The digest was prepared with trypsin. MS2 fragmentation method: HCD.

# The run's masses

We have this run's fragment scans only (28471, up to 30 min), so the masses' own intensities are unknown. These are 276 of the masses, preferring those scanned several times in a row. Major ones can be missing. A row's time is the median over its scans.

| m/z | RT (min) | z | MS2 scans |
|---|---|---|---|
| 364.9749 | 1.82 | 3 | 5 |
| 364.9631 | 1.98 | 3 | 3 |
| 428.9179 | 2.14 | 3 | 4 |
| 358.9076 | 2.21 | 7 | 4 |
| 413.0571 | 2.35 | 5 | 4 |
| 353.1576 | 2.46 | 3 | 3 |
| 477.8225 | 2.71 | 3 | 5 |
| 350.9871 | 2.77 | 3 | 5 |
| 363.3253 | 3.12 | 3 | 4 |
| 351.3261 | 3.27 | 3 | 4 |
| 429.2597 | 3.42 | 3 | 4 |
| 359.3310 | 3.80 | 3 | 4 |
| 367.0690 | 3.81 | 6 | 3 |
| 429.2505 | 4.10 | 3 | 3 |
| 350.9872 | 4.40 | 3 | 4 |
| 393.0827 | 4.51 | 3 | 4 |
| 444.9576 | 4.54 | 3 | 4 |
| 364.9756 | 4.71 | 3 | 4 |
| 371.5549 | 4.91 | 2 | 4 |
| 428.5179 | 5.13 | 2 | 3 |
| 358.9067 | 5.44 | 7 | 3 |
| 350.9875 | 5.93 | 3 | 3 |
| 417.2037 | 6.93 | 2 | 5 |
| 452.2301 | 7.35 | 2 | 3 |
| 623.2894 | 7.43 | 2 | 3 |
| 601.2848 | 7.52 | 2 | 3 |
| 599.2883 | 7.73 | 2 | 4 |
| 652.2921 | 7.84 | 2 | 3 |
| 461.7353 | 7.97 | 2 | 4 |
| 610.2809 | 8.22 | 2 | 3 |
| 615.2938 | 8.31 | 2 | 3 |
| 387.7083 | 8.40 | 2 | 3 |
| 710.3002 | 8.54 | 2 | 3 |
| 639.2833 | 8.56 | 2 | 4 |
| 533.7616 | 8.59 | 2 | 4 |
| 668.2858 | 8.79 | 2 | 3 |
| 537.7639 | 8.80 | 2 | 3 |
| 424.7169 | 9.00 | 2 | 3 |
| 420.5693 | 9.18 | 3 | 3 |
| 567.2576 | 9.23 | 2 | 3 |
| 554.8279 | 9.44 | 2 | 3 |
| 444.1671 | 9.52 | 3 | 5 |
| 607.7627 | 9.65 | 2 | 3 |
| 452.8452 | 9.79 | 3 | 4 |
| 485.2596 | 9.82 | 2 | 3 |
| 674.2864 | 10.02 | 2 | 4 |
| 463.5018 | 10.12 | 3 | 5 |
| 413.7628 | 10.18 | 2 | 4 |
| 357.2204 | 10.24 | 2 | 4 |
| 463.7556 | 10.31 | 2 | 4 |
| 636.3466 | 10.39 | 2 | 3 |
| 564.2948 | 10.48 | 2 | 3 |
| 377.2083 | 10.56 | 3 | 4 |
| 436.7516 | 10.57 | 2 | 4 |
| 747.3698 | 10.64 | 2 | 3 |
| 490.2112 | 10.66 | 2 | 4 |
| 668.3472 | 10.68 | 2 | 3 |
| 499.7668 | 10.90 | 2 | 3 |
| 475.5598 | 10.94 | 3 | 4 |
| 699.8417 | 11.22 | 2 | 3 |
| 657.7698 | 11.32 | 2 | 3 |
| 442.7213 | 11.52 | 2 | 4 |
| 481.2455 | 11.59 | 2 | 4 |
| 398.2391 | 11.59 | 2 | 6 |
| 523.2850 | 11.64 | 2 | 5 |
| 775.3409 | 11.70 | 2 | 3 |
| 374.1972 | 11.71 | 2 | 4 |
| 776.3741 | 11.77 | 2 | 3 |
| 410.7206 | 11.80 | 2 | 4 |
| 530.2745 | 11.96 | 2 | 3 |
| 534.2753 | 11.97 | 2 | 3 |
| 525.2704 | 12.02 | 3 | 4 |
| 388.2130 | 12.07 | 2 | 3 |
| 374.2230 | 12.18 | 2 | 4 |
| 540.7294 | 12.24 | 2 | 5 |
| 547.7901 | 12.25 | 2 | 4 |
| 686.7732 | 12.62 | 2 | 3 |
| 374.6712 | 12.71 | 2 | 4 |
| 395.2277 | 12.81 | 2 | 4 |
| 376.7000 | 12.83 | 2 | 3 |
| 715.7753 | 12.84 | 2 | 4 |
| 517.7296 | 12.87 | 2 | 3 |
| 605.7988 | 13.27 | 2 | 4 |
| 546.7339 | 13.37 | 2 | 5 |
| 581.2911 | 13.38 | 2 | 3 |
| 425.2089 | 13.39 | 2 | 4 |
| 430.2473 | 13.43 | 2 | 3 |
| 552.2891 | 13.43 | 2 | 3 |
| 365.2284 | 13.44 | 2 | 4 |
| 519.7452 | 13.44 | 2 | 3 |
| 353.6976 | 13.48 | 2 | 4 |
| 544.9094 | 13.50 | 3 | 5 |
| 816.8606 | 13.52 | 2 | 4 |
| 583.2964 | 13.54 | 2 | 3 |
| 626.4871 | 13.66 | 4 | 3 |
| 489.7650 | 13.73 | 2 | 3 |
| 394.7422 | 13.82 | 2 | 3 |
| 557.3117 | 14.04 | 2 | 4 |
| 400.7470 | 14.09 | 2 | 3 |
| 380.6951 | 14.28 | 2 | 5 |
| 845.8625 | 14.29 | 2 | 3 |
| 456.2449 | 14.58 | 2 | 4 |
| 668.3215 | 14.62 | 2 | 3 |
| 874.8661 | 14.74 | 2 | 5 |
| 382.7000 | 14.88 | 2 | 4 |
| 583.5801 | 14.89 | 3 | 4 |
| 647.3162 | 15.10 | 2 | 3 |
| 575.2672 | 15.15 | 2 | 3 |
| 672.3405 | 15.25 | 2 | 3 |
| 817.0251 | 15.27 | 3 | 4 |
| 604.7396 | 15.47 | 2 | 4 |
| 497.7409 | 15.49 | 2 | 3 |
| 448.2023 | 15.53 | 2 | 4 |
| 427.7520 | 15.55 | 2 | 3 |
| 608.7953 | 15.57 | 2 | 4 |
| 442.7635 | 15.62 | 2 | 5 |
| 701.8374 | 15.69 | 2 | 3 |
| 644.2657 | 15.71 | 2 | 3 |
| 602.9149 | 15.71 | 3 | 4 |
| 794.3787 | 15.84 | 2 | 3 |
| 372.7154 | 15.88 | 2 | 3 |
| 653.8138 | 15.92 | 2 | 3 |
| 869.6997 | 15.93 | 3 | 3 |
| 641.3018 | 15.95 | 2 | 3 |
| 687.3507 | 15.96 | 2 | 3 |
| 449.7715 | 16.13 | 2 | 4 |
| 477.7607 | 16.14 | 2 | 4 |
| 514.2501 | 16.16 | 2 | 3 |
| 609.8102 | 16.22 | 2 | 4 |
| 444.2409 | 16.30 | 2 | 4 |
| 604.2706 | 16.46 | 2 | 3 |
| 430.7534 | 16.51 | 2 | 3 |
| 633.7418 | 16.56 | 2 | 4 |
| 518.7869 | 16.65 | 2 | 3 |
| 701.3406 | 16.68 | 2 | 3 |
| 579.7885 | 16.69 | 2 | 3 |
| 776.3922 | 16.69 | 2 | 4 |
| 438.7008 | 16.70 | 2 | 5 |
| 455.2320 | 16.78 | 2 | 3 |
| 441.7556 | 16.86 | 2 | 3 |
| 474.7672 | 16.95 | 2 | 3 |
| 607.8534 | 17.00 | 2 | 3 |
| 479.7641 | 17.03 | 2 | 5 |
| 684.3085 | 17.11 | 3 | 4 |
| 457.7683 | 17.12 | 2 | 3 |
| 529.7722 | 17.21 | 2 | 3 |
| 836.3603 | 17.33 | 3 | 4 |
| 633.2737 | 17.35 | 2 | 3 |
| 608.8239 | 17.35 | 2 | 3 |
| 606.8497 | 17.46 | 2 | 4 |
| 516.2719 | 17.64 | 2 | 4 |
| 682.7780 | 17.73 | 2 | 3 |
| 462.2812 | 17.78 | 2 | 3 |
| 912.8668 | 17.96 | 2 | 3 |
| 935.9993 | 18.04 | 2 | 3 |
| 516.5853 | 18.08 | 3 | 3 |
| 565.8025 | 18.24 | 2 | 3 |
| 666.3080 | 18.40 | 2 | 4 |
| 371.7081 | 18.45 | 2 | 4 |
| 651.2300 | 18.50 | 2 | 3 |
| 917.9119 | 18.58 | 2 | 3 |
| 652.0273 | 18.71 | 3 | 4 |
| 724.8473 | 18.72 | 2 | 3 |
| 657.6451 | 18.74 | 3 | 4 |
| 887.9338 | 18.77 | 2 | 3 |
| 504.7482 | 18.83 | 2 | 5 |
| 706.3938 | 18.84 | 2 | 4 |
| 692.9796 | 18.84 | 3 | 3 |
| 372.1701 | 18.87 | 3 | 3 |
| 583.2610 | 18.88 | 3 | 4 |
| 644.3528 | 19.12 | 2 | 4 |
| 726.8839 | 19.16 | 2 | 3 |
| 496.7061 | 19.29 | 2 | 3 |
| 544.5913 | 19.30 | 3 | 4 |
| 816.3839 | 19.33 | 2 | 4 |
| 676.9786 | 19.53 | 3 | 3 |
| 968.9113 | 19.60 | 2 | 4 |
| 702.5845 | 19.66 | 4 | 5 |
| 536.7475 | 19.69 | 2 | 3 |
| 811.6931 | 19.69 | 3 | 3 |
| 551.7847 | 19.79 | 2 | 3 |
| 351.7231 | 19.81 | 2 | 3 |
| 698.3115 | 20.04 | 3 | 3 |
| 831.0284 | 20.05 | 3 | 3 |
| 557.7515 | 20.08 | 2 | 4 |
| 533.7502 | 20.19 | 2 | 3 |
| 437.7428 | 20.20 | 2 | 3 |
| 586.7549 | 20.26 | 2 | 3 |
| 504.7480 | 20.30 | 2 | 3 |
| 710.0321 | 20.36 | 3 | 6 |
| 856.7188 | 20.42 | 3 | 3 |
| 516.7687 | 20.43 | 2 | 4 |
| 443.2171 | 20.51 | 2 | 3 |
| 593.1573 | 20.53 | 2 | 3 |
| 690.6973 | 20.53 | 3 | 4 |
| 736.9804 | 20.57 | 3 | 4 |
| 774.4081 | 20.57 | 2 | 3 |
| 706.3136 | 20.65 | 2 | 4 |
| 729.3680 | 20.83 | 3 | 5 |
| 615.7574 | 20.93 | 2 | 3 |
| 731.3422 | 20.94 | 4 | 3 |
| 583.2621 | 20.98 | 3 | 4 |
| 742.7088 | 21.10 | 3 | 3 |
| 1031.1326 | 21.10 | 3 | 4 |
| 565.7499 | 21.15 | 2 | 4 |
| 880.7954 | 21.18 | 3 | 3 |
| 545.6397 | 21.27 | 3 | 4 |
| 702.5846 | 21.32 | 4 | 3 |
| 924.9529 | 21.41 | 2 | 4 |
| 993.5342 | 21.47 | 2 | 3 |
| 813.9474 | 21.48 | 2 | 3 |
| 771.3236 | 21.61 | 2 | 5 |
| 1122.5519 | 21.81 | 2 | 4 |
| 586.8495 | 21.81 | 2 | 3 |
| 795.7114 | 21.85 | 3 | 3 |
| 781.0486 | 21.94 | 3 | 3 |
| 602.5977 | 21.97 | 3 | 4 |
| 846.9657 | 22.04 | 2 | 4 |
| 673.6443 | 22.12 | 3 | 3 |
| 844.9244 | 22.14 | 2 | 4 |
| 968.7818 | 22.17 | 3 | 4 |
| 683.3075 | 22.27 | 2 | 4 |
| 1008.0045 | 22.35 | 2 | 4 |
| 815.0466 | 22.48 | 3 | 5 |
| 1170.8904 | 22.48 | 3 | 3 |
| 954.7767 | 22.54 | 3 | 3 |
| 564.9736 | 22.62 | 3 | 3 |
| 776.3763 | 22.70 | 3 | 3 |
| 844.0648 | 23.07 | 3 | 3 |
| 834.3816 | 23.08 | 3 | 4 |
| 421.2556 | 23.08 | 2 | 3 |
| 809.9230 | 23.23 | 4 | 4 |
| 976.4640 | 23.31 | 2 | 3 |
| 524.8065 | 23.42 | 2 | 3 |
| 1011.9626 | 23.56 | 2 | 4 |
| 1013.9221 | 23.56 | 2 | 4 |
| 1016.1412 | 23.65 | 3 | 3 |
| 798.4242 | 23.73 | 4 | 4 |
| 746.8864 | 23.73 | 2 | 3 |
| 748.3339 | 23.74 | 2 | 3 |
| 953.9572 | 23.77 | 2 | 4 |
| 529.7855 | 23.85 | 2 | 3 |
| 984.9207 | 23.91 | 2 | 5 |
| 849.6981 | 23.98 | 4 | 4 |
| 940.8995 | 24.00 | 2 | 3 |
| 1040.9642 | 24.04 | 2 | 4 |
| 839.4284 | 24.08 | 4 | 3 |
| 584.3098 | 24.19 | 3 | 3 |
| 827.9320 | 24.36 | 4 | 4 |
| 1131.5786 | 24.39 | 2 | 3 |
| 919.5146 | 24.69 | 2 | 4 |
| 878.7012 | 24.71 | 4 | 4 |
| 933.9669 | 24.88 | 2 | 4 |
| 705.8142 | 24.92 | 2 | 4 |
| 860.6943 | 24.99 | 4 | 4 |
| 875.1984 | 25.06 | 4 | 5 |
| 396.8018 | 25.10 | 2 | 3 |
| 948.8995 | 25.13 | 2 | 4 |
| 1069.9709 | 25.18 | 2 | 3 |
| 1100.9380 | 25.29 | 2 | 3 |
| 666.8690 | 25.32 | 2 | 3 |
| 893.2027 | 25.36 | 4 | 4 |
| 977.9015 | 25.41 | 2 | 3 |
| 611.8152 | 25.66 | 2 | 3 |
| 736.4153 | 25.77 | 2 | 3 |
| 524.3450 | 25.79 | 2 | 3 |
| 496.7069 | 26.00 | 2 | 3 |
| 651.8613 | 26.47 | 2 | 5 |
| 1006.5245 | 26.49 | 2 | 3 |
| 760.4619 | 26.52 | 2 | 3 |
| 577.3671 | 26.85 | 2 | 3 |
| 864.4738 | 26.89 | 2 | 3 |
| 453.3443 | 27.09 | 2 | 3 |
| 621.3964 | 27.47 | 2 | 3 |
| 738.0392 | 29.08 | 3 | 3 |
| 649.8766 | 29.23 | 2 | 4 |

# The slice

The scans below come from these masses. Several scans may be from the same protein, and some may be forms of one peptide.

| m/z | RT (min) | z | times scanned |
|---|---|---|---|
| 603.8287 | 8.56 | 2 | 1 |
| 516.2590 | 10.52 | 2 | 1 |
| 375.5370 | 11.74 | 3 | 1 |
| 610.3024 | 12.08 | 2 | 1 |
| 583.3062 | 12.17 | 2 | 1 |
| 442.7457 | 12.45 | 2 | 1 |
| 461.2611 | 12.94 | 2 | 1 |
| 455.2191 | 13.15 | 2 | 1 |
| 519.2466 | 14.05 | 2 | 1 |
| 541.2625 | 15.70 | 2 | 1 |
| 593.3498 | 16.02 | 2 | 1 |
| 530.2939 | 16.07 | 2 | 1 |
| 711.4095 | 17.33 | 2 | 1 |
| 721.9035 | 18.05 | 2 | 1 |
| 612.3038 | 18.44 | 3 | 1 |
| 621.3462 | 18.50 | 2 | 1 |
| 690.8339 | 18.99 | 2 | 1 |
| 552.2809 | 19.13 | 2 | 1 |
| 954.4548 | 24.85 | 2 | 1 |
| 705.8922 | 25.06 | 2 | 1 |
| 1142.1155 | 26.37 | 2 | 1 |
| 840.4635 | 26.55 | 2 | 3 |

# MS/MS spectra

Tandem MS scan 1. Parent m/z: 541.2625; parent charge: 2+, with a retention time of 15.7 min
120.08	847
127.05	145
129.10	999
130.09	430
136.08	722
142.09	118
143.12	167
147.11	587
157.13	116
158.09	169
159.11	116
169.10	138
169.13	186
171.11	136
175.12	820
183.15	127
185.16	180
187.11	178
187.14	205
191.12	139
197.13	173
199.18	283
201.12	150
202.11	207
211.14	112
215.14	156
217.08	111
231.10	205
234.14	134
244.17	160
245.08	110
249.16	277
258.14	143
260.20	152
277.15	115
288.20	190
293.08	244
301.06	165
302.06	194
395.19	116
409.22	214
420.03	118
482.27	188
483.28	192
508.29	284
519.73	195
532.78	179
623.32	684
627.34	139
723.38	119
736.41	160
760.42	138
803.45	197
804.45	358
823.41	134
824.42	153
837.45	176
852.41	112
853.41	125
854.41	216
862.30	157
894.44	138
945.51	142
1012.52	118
Putative peptide: EDTLDVYAR (0.99)
Fragment annotation: y1 = 175.12 | y3 = 409.22 | y4 = 508.29 | y5 = 623.32 | y7 = 837.45 | b2 = 245.08 | y1-NH3 = 158.09 | a2 = 217.08 | imm. Y = 136.08

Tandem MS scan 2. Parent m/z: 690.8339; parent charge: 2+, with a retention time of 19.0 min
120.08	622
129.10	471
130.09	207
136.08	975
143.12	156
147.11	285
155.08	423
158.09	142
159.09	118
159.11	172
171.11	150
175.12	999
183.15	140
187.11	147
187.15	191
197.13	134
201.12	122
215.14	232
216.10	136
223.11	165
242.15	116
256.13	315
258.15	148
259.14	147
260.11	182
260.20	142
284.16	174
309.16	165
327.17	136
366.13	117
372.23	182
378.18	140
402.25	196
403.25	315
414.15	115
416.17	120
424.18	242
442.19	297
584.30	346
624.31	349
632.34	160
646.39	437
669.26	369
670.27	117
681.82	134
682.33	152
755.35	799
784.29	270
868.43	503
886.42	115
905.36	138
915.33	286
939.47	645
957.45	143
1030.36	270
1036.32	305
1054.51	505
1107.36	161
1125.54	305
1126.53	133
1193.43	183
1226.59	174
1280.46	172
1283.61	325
Putative peptide: PGTADAIMSFQSR (0.99)
Fragment annotation: y1 = 175.12 | y5 = 624.31 | y6 = 755.35 | y6^2 = 378.18 | y7 = 868.43 | y8 = 939.47 | y9 = 1054.51 | y10 = 1125.54 | y11 = 1226.59 | y12 = 1283.61 | b2 = 155.08 | b3 = 256.13 | b4 = 327.17 | b5 = 442.19 | y1-NH3 = 158.09 | b4-H2O = 309.16 | b5-H2O = 424.18 | QS internal = 216.10 | imm. F = 120.08

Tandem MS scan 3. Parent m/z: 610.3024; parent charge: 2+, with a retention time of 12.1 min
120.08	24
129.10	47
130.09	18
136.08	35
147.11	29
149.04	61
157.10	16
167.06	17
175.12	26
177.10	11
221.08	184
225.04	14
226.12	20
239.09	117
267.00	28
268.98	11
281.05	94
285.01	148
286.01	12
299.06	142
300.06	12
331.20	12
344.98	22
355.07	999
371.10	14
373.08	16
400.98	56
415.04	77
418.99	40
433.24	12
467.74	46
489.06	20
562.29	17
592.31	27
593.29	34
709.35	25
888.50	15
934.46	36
Putative peptide: VGEPQFEGQTK (0.90)
Fragment annotation: y1 = 147.11 | y4 = 433.24 | y6 = 709.35 | y8 = 934.46 | y8^2 = 467.74 | b2 = 157.10 | y1-NH3 = 130.09 | a2 = 129.10 | imm. F = 120.08

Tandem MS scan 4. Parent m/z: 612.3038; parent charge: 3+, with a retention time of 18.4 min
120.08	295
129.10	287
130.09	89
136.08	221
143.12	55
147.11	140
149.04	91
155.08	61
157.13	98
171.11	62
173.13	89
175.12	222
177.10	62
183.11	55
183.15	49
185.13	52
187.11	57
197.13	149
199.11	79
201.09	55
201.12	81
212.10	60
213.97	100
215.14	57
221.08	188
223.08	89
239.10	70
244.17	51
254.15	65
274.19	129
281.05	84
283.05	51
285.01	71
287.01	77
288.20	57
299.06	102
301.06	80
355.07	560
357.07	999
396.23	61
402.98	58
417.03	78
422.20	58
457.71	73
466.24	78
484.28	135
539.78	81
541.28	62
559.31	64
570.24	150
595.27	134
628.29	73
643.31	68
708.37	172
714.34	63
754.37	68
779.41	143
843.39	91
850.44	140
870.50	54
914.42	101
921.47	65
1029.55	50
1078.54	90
Putative peptide: KAEDAQAEAAAALEQYR (0.99)
Fragment annotation: y1 = 175.12 | y3 = 466.24 | y5 = 708.37 | y6 = 779.41 | y7 = 850.44 | y8 = 921.47 | b6 = 643.31 | b7 = 714.34 | b8 = 843.39 | b8^2 = 422.20 | b9 = 914.42 | b9^2 = 457.71 | b2-NH3 = 183.11 | imm. Y = 136.08

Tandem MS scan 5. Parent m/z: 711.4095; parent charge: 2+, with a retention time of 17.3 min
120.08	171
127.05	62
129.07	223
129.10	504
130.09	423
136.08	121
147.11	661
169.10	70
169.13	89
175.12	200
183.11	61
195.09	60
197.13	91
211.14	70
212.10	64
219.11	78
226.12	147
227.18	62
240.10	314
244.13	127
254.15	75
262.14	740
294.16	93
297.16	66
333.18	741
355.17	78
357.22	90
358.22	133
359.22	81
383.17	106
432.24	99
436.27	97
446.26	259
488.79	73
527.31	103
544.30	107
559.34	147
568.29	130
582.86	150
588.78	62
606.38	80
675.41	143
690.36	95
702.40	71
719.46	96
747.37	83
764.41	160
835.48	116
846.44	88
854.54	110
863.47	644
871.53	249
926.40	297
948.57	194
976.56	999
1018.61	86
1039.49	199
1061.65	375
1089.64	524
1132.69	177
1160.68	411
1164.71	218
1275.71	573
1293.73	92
Putative peptide: (ac)-SQPGRPVVLIADK (0.99)
Fragment annotation: y1 = 147.11 | y2 = 262.14 | y3 = 333.18 | y4 = 446.26 | y5 = 559.34 | y8 = 854.54 | y11 = 1164.71 | y11^2 = 582.86 | b5 = 568.29 | b7 = 764.41 | b8 = 863.47 | b8^2 = 432.24 | b9 = 976.56 | b9^2 = 488.79 | b10 = 1089.64 | b11 = 1160.68 | b12 = 1275.71 | y1-H2O = 129.10 | y1-NH3 = 130.09 | y2-H2O = 244.13 | b2-H2O = 240.10 | b7-NH3 = 747.37 | b8-NH3 = 846.44 | a8 = 835.48 | a9 = 948.57 | a10 = 1061.65 | a11 = 1132.69 | precursor-H2O^2 = 702.40 | PV-CO internal = 169.13 | PV internal = 197.13 | QP internal = 226.12 | LI internal = 227.18 | PGRPVV internal = 606.38

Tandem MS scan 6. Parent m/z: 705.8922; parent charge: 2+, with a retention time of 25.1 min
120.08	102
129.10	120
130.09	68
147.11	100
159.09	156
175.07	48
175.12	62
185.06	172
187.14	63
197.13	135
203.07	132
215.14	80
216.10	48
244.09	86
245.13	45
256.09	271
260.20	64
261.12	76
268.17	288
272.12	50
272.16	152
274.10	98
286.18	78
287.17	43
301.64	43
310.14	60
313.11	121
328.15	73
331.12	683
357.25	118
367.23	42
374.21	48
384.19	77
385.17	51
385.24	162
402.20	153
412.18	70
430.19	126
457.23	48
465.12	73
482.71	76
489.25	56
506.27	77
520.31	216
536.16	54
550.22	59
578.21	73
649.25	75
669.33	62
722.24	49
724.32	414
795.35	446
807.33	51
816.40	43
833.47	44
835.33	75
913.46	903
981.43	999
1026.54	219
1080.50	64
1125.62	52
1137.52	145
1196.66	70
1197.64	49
Putative peptide: ITAVLPFYPYAR (0.99)
Fragment annotation: y1 = 175.12 | y4 = 506.27 | y6 = 816.40 | y7 = 913.46 | y7^2 = 457.23 | y8 = 1026.54 | y9 = 1125.62 | y10 = 1196.66 | b2 = 215.14 | b3 = 286.18 | b4 = 385.24 | y4-NH3 = 489.25 | b2-H2O = 197.13 | b3-H2O = 268.17 | b4-H2O = 367.23 | a2 = 187.14 | a4 = 357.25 | TAV internal = 272.16 | imm. F = 120.08

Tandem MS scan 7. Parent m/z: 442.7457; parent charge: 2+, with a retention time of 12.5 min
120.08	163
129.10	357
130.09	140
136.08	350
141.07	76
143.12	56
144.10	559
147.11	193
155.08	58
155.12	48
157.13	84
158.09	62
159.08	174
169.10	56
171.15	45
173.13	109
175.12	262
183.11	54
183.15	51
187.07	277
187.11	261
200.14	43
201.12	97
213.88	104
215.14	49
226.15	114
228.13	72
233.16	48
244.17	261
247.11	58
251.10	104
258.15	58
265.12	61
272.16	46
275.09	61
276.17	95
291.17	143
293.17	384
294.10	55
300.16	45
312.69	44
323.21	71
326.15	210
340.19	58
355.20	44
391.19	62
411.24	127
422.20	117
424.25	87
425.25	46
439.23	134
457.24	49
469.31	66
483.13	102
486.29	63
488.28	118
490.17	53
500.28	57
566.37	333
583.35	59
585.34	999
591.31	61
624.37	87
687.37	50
Putative peptide: DAIPGGNIK (0.95)
Fragment annotation: y1 = 147.11 | y5 = 488.28 | y6 = 585.34 | y6^2 = 293.17 | b2 = 187.07 | b3 = 300.16 | y1-H2O = 129.10 | y1-NH3 = 130.09 | a2 = 159.08 | a3 = 272.16 | PGGN internal = 326.15 | PGGNI internal = 439.23

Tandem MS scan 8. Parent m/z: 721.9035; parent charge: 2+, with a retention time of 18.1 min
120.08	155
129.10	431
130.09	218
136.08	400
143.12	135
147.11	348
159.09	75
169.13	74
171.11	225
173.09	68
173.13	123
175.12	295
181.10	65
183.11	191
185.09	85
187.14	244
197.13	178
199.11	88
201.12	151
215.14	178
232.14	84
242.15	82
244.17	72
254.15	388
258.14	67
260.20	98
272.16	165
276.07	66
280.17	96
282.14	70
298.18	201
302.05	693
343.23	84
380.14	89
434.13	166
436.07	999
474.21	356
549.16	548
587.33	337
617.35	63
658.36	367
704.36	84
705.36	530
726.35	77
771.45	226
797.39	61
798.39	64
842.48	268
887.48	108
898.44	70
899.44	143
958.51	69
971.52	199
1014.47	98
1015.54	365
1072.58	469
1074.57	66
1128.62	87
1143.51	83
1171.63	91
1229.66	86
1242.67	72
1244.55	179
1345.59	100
Putative peptide: VTAVTEALAGQAVGR (0.99)
Fragment annotation: y1 = 175.12 | y2 = 232.14 | y6 = 587.33 | y7 = 658.36 | y8 = 771.45 | y9 = 842.48 | y10 = 971.52 | y11 = 1072.58 | y12 = 1171.63 | y13 = 1242.67 | b2 = 201.12 | b3 = 272.16 | b2-H2O = 183.11 | b3-H2O = 254.15 | a2 = 173.13 | a3 = 244.17 | LAG internal = 242.15

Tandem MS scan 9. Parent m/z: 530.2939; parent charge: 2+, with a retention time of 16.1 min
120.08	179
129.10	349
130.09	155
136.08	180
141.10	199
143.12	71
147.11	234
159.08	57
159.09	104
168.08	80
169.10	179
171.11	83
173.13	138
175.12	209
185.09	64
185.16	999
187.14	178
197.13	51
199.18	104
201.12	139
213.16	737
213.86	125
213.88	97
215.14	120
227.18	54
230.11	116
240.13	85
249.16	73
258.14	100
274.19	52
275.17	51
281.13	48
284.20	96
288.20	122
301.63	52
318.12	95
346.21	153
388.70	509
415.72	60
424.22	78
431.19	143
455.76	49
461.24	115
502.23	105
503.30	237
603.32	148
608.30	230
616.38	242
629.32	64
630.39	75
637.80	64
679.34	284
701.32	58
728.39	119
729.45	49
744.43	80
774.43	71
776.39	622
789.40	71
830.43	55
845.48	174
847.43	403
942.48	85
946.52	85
Putative peptide: LVAPAFDAQK (0.99)
Fragment annotation: y1 = 147.11 | y2 = 275.17 | y3 = 346.21 | y4 = 461.24 | y5 = 608.30 | y6 = 679.34 | y7 = 776.39 | y7^2 = 388.70 | y8 = 847.43 | y8^2 = 424.22 | b2 = 213.16 | b3 = 284.20 | y1-H2O = 129.10 | y1-NH3 = 130.09 | y2-NH3 = 258.14 | a2 = 185.16 | AP-CO internal = 141.10 | VA-CO internal = 143.12 | AP internal = 169.10 | VA internal = 171.11 | APA internal = 240.13 | PAFD internal = 431.19 | PAFDA internal = 502.23 | imm. F = 120.08
Probable second peptide in the scan: LTTQISLAGR, 2+, precursor 530.31. Ions: y1 = 175.12 | b2 = 215.14 | y5 = 503.30 | y6 = 616.38 | y7 = 744.43 | y8 = 845.48

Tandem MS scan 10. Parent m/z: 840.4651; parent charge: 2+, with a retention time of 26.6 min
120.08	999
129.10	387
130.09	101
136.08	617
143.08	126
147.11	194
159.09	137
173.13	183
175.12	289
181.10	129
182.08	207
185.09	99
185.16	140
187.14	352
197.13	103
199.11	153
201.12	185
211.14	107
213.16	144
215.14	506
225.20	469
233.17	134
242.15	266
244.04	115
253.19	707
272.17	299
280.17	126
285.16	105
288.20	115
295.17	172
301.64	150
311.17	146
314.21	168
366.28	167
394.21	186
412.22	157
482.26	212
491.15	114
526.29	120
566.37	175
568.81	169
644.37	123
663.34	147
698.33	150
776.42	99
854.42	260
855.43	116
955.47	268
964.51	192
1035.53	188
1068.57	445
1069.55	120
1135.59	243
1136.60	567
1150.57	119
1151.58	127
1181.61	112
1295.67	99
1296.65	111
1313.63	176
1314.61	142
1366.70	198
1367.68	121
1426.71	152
Putative peptide: TLVANIITGVTEGYTK (0.99)
Fragment annotation: y1 = 147.11 | y6 = 698.33 | y8 = 854.42 | y9 = 955.47 | y10 = 1068.57 | y12 = 1295.67 | y13 = 1366.70 | b2 = 215.14 | b3 = 314.21 | y1-H2O = 129.10 | y1-NH3 = 130.09 | b2-H2O = 197.13 | b5-NH3 = 482.26 | a2 = 187.14 | VAN internal = 285.16 | imm. Y = 136.08

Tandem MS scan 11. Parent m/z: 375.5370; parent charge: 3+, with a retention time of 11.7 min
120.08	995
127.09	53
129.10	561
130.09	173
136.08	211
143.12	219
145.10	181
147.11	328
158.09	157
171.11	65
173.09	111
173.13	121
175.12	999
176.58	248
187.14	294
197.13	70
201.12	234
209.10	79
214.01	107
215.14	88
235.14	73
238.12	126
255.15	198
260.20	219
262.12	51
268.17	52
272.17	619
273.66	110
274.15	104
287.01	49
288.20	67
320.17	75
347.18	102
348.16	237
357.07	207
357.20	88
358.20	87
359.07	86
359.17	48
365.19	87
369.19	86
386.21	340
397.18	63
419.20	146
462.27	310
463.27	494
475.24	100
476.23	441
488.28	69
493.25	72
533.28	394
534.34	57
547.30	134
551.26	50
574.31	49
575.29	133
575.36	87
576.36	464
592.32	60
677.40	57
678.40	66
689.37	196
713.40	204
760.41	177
Putative peptide: QVHAGVFNPR (0.99)
Fragment annotation: y1 = 175.12 | y2 = 272.17 | y3 = 386.21 | y4 = 533.28 | y6 = 689.37 | y7 = 760.41 | b3 = 365.19 | b5 = 493.25 | b6 = 592.32 | y1-NH3 = 158.09 | y2-NH3 = 255.15 | y3-NH3 = 369.19 | b3-H2O = 347.18 | b3-NH3 = 348.16 | b4-NH3 = 419.20 | b5-H2O = 475.24 | b5-NH3 = 476.23 | b5-H2O^2 = 238.12 | b6-H2O = 574.31 | b6-NH3 = 575.29 | HA internal = 209.10 | FN internal = 262.12 | imm. F = 120.08

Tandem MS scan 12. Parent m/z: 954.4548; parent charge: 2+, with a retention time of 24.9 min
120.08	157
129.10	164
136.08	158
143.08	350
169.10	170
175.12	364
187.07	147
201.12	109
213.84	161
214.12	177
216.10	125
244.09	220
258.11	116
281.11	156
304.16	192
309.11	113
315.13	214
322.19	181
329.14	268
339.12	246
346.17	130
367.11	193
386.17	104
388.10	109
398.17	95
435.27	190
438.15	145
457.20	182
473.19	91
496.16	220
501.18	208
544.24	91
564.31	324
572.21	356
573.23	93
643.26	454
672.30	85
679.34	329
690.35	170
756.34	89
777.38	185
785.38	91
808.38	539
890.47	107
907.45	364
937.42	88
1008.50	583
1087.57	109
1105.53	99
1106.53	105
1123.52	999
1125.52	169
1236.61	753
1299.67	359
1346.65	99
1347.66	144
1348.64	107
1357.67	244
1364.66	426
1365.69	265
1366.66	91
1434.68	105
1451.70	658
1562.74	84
Putative peptide: AAADQSQLDTVEDELFR (0.99)
Fragment annotation: y1 = 175.12 | y2 = 322.19 | y3 = 435.27 | y4 = 564.31 | y5 = 679.34 | y6 = 808.38 | y7 = 907.45 | y8 = 1008.50 | y9 = 1123.52 | y10 = 1236.61 | y11 = 1364.66 | y12 = 1451.70 | b2 = 143.08 | b3 = 214.12 | b4 = 329.14 | b5 = 457.20 | b6 = 544.24 | b7 = 672.30 | b8 = 785.38 | y9-H2O = 1105.53 | y11-H2O = 1346.65 | y11-NH3 = 1347.66 | y12-NH3 = 1434.68 | y13-NH3 = 1562.74 | AD internal = 187.07 | TV internal = 201.12 | QS internal = 216.10 | DQ internal = 244.09 | AAD internal = 258.11 | ADQ internal = 315.13 | AADQ internal = 386.17 | imm. F = 120.08 | y9-H2O 13C = 1106.53

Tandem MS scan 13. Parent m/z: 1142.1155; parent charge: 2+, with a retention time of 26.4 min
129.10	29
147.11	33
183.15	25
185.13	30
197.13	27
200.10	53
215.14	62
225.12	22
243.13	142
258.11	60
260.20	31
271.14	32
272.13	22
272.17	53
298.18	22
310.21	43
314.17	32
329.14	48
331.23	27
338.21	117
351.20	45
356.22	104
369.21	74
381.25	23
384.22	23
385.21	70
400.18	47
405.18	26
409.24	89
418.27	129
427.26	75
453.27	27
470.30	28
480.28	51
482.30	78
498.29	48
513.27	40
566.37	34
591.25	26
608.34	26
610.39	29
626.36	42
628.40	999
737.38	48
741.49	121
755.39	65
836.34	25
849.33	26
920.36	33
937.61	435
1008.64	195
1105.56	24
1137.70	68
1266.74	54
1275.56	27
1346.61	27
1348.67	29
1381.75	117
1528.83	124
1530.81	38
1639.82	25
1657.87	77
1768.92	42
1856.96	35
Putative peptide: ELLAAQEFDEEAPVIPISALK (0.99)
Fragment annotation: y1 = 147.11 | y2 = 260.20 | y3 = 331.23 | y4 = 418.27 | y6 = 628.40 | y7 = 741.49 | y9 = 937.61 | y10 = 1008.64 | y11 = 1137.70 | y12 = 1266.74 | y13 = 1381.75 | y14 = 1528.83 | y15 = 1657.87 | y17 = 1856.96 | b2 = 243.13 | b3 = 356.22 | b4 = 427.26 | b5 = 498.29 | b6 = 626.36 | b7 = 755.39 | b12 = 1346.61 | y1-H2O = 129.10 | y6-H2O = 610.39 | y16-NH3 = 1768.92 | b2-H2O = 225.12 | b3-H2O = 338.21 | b4-H2O = 409.24 | b5-H2O = 480.28 | b6-H2O = 608.34 | b7-H2O = 737.38 | a2 = 215.14 | a5 = 470.30 | LA internal = 185.13 | PV internal = 197.13 | AQ internal = 200.10 | QE internal = 258.11 | AAQ internal = 271.14 | PIS internal = 298.18 | PVI internal = 310.21 | AQE internal = 329.14 | PISA internal = 369.21 | APVI internal = 381.25 | LAAQ internal = 384.22 | AAQE internal = 400.18 | QEF internal = 405.18 | PISAL internal = 482.30

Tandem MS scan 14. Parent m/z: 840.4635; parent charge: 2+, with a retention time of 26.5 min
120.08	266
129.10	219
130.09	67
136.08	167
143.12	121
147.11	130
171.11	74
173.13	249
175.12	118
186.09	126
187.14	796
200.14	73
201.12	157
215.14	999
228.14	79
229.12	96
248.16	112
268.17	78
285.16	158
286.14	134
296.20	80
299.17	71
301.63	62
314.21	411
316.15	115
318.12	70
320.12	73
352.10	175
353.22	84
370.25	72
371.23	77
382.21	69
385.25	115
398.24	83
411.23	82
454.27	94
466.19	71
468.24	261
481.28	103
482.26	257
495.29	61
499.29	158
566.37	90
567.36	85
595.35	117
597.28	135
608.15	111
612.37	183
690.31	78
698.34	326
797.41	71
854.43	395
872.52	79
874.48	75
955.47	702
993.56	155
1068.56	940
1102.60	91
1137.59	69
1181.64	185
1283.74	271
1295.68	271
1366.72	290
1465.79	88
The same precursor as scan 10 and at about the same time. The peaks in common include scan 10's b3, y1, y6, y8, y9, y10, y12 and y13.
Putative peptide: TLVANIITGVTEGYTK (0.99)
Fragment annotation: y1 = 147.11 | y2 = 248.16 | y3 = 411.23 | y4 = 468.24 | y5 = 597.28 | y6 = 698.34 | y7 = 797.41 | y8 = 854.43 | y9 = 955.47 | y10 = 1068.56 | y11 = 1181.64 | y12 = 1295.68 | y13 = 1366.72 | y14 = 1465.79 | b2 = 215.14 | b3 = 314.21 | b4 = 385.25 | b5 = 499.29 | b6 = 612.37 | y1-H2O = 129.10 | y1-NH3 = 130.09 | b3-H2O = 296.20 | b5-H2O = 481.28 | b5-NH3 = 482.26 | b6-NH3 = 595.35 | a2 = 187.14 | VA-CO internal = 143.12 | VA internal = 171.11 | VT-CO internal = 173.13 | AN internal = 186.09 | NI-CO internal = 200.14 | VT internal = 201.12 | NI internal = 228.14 | VAN internal = 285.16 | ANI internal = 299.17 | ITGV internal = 371.23 | LVAN internal = 398.24 | imm. Y = 136.08

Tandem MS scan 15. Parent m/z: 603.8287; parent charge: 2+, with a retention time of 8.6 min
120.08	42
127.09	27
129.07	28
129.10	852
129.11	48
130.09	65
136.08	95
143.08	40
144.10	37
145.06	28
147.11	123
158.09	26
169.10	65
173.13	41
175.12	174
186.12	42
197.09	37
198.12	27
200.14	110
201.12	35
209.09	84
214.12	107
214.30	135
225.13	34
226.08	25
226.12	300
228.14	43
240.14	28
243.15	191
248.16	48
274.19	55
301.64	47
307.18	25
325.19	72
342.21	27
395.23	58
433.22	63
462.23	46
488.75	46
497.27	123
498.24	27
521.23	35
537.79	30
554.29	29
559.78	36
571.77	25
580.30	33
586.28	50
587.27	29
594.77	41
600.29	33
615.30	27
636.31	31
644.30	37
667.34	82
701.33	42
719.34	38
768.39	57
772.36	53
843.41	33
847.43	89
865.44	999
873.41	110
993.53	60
Putative peptide: VNKPTSGQFTK (0.99)
Fragment annotation: y1 = 147.11 | y2 = 248.16 | y3 = 395.23 | y5 = 580.30 | y6 = 667.34 | y7 = 768.39 | y8 = 865.44 | y8^2 = 433.22 | y9 = 993.53 | y9^2 = 497.27 | y10^2 = 554.29 | b2 = 214.12 | b3 = 342.21 | y1-H2O = 129.10 | y1-NH3 = 130.09 | y8-H2O = 847.43 | y9-NH3^2 = 488.75 | b2-NH3 = 197.09 | b3-NH3 = 325.19 | a2 = 186.12 | imm. F = 120.08

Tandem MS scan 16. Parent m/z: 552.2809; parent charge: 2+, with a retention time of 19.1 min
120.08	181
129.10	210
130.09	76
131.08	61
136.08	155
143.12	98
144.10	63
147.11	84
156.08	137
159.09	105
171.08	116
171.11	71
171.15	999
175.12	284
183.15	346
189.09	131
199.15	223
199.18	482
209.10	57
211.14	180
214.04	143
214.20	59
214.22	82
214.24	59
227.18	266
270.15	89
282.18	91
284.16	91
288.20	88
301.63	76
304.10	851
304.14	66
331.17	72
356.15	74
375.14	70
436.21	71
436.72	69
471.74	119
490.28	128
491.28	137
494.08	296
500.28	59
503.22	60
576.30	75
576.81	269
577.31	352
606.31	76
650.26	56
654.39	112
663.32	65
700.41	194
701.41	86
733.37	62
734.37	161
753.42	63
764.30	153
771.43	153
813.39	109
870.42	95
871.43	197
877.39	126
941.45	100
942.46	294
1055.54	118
Putative peptide: ILINM(ox)FAEH (0.99)
Fragment annotation: y1 = 156.08 | y3 = 356.15 | y4 = 503.22 | y5 = 650.26 | y6 = 764.30 | y7 = 877.39 | b2 = 227.18 | y7-CH4SO = 813.39 | a2 = 199.18 | imm. F = 120.08

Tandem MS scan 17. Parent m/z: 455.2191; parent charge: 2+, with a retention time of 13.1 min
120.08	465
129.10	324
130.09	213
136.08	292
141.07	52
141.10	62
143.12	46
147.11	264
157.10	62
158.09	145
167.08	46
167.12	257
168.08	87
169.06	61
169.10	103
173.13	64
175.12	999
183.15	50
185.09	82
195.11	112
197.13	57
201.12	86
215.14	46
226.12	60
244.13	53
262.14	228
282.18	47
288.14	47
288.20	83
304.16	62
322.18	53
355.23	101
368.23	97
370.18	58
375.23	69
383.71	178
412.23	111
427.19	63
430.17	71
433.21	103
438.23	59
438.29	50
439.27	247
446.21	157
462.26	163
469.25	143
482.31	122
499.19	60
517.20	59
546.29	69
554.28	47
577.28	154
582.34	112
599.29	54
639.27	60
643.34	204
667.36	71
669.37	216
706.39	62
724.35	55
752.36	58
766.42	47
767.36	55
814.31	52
Putative peptide: QGFDSIDK (0.99)
Fragment annotation: y1 = 147.11 | y2 = 262.14 | y3 = 375.23 | y4 = 462.26 | y5 = 577.28 | y6 = 724.35 | y1-H2O = 129.10 | y1-NH3 = 130.09 | y2-H2O = 244.13 | b2-H2O = 168.08 | b2-NH3 = 169.06 | b4-H2O = 430.17 | b5-H2O = 517.20 | a2 = 158.09 | precursor-H2O^2 = 446.21 | imm. F = 120.08

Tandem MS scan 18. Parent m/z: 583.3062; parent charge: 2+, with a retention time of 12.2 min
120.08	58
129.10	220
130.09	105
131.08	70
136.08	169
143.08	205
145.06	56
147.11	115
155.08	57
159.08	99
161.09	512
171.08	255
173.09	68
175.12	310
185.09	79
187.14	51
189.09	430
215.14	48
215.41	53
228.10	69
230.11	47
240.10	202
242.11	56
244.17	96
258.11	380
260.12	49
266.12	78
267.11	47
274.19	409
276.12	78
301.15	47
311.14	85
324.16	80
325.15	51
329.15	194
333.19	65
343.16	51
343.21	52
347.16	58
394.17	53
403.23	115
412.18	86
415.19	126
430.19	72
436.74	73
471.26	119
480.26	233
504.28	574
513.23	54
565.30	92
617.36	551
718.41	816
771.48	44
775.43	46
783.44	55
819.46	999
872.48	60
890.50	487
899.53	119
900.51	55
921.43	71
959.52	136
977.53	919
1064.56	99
Putative peptide: TSSATTITEVR (0.99)
Fragment annotation: y1 = 175.12 | y2 = 274.19 | y3 = 403.23 | y4 = 504.28 | y5 = 617.36 | y6 = 718.41 | y7 = 819.46 | y8 = 890.50 | y9 = 977.53 | y10 = 1064.56 | b2 = 189.09 | b3 = 276.12 | b4 = 347.16 | y8-H2O = 872.48 | y8-H2O^2 = 436.74 | y9-H2O = 959.52 | y9-H2O^2 = 480.26 | b2-H2O = 171.08 | b3-H2O = 258.11 | b4-H2O = 329.15 | b5-H2O = 430.19 | a2 = 161.09 | SA-CO internal = 131.08 | AT-H2O internal = 155.08 | SA internal = 159.08 | AT internal = 173.09 | TI-CO internal = 187.14 | TI internal = 215.14 | SAT-H2O internal = 242.11 | SAT internal = 260.12

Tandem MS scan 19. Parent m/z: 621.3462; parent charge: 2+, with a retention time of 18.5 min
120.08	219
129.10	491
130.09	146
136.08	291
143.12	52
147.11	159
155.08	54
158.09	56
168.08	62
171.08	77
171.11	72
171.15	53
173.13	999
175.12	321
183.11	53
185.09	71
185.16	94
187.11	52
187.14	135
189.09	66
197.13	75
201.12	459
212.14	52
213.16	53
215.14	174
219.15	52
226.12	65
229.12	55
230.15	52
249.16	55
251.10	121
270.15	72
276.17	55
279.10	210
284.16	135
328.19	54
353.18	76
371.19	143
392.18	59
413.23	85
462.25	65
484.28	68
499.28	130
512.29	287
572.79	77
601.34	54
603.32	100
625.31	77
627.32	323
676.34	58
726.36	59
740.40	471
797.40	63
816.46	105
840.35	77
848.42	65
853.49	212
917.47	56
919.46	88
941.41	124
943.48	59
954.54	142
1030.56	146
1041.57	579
Putative peptide: SISTLLDVHTR (0.99)
Fragment annotation: y1 = 175.12 | y2 = 276.17 | y3 = 413.23 | y4 = 512.29 | y5 = 627.32 | y6 = 740.40 | y7 = 853.49 | y8 = 954.54 | y9 = 1041.57 | b2 = 201.12 | y1-NH3 = 158.09 | b2-H2O = 183.11 | b3-H2O = 270.15 | b4-H2O = 371.19 | b5-H2O = 484.28 | a2 = 173.13 | ST-H2O internal = 171.08 | TL-CO internal = 187.14 | ST internal = 189.09 | TL-H2O internal = 197.13 | TL internal = 215.14 | LD internal = 229.12 | LDV internal = 328.19

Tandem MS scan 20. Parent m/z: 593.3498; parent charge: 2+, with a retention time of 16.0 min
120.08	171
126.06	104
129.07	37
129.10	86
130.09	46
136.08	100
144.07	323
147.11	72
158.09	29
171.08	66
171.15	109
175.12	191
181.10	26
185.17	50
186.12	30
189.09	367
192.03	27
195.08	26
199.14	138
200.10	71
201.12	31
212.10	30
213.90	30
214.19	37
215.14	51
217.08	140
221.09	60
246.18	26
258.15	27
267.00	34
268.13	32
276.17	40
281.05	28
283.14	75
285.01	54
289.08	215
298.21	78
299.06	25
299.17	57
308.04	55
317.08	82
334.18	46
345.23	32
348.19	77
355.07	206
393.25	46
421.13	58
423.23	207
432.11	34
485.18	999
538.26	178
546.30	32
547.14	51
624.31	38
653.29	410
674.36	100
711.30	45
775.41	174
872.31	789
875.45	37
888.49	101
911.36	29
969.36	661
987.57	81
Putative peptide: VVVITGAGSGIGR (0.90)
Fragment annotation: y1 = 175.12 | y3 = 345.23 | y6 = 546.30 | y8 = 674.36 | y9 = 775.41 | y10 = 888.49 | y11 = 987.57 | b2 = 199.14 | b3 = 298.21 | y1-NH3 = 158.09 | a2 = 171.15

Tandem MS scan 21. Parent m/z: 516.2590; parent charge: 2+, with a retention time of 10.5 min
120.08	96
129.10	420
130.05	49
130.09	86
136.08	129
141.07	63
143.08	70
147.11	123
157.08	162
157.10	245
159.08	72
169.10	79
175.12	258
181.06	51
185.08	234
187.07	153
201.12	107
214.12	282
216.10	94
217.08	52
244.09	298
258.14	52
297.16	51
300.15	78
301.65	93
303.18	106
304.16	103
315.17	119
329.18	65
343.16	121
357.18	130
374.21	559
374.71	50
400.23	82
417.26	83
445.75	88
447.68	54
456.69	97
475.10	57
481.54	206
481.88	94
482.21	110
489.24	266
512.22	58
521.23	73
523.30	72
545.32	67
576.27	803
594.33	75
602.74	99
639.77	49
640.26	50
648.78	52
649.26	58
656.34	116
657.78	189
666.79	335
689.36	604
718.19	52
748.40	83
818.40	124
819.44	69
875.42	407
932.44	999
Putative peptide: VGGELSDAGAR (0.99)
Fragment annotation: y1 = 175.12 | y3 = 303.18 | y4 = 374.21 | y5 = 489.24 | y6 = 576.27 | y7 = 689.36 | y8 = 818.40 | y9 = 875.42 | y10 = 932.44 | b2 = 157.10 | b3 = 214.12 | b4 = 343.16 | a2 = 129.10 | a4 = 315.17 | GE-CO internal = 159.08 | GE internal = 187.07 | LS internal = 201.12 | GGE internal = 244.09 | GEL internal = 300.15 | GGEL internal = 357.18

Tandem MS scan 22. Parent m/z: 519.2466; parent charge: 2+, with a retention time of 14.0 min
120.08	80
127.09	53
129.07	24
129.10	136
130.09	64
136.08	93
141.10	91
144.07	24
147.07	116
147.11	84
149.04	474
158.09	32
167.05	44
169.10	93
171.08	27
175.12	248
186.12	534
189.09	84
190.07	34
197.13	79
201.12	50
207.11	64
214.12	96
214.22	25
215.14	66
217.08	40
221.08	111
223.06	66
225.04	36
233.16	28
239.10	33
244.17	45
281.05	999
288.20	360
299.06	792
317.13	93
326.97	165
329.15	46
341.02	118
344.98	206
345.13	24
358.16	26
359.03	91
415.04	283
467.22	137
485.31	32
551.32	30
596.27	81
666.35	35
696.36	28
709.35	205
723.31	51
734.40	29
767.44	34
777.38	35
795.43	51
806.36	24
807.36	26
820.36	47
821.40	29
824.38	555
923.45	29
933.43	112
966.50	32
Putative peptide: NVDLEYER (0.99)
Fragment annotation: y1 = 175.12 | y3 = 467.22 | y4 = 596.27 | y5 = 709.35 | y6 = 824.38 | y7 = 923.45 | b2 = 214.12 | b3 = 329.15 | y1-NH3 = 158.09 | y6-NH3 = 807.36 | a2 = 186.12 | DLE internal = 358.16 | imm. Y = 136.08

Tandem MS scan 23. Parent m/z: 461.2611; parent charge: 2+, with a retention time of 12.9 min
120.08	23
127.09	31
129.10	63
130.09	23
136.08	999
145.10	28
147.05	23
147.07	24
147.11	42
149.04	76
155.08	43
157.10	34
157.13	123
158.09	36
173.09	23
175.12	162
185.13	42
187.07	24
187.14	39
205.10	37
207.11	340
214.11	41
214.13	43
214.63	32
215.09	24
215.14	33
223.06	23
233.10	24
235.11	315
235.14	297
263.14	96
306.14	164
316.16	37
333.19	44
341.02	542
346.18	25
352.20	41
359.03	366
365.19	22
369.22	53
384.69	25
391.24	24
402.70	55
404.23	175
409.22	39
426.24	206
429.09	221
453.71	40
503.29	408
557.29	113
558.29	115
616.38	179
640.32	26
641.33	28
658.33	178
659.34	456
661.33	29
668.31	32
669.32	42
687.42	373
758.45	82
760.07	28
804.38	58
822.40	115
Putative peptide: YAAIVATGR (0.99)
Fragment annotation: y1 = 175.12 | y3 = 333.19 | y4 = 404.23 | y5 = 503.29 | y6 = 616.38 | y7 = 687.42 | y8 = 758.45 | b2 = 235.11 | b3 = 306.14 | y1-NH3 = 158.09 | y2-H2O = 214.13 | y3-NH3 = 316.16 | a2 = 207.11 | AT-CO internal = 145.10 | AT-H2O internal = 155.08 | AI-CO internal = 157.13 | AT internal = 173.09 | AI internal = 185.13 | imm. Y = 136.08
Probable second peptide in the scan: VYTMGPPR, 2+, precursor 460.74. Ions: b2 = 263.14 | y3 = 369.22 | y4 = 426.24 | y5 = 557.29 | y6 = 658.33

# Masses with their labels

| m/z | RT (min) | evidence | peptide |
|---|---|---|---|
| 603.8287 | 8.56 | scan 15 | VNKPTSGQFTK |
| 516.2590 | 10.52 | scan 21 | VGGELSDAGAR |
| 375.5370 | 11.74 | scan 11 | QVHAGVFNPR |
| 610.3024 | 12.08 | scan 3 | VGEPQFEGQTK |
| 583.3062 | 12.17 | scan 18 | TSSATTITEVR |
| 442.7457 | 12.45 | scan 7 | DAIPGGNIK |
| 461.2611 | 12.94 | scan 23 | YAAIVATGR |
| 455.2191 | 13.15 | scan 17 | QGFDSIDK |
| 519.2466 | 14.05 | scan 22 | NVDLEYER |
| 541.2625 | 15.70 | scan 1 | EDTLDVYAR |
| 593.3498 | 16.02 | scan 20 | VVVITGAGSGIGR |
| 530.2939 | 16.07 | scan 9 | LVAPAFDAQK |
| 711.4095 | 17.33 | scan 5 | (ac)-SQPGRPVVLIADK |
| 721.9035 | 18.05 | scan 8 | VTAVTEALAGQAVGR |
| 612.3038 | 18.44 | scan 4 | KAEDAQAEAAAALEQYR |
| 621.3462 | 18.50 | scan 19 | SISTLLDVHTR |
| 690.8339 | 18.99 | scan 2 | PGTADAIMSFQSR |
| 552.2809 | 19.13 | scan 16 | ILINM(ox)FAEH |
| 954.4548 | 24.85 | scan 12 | AAADQSQLDTVEDELFR |
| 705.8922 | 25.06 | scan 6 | ITAVLPFYPYAR |
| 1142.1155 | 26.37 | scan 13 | ELLAAQEFDEEAPVIPISALK |
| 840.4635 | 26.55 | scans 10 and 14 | TLVANIITGVTEGYTK |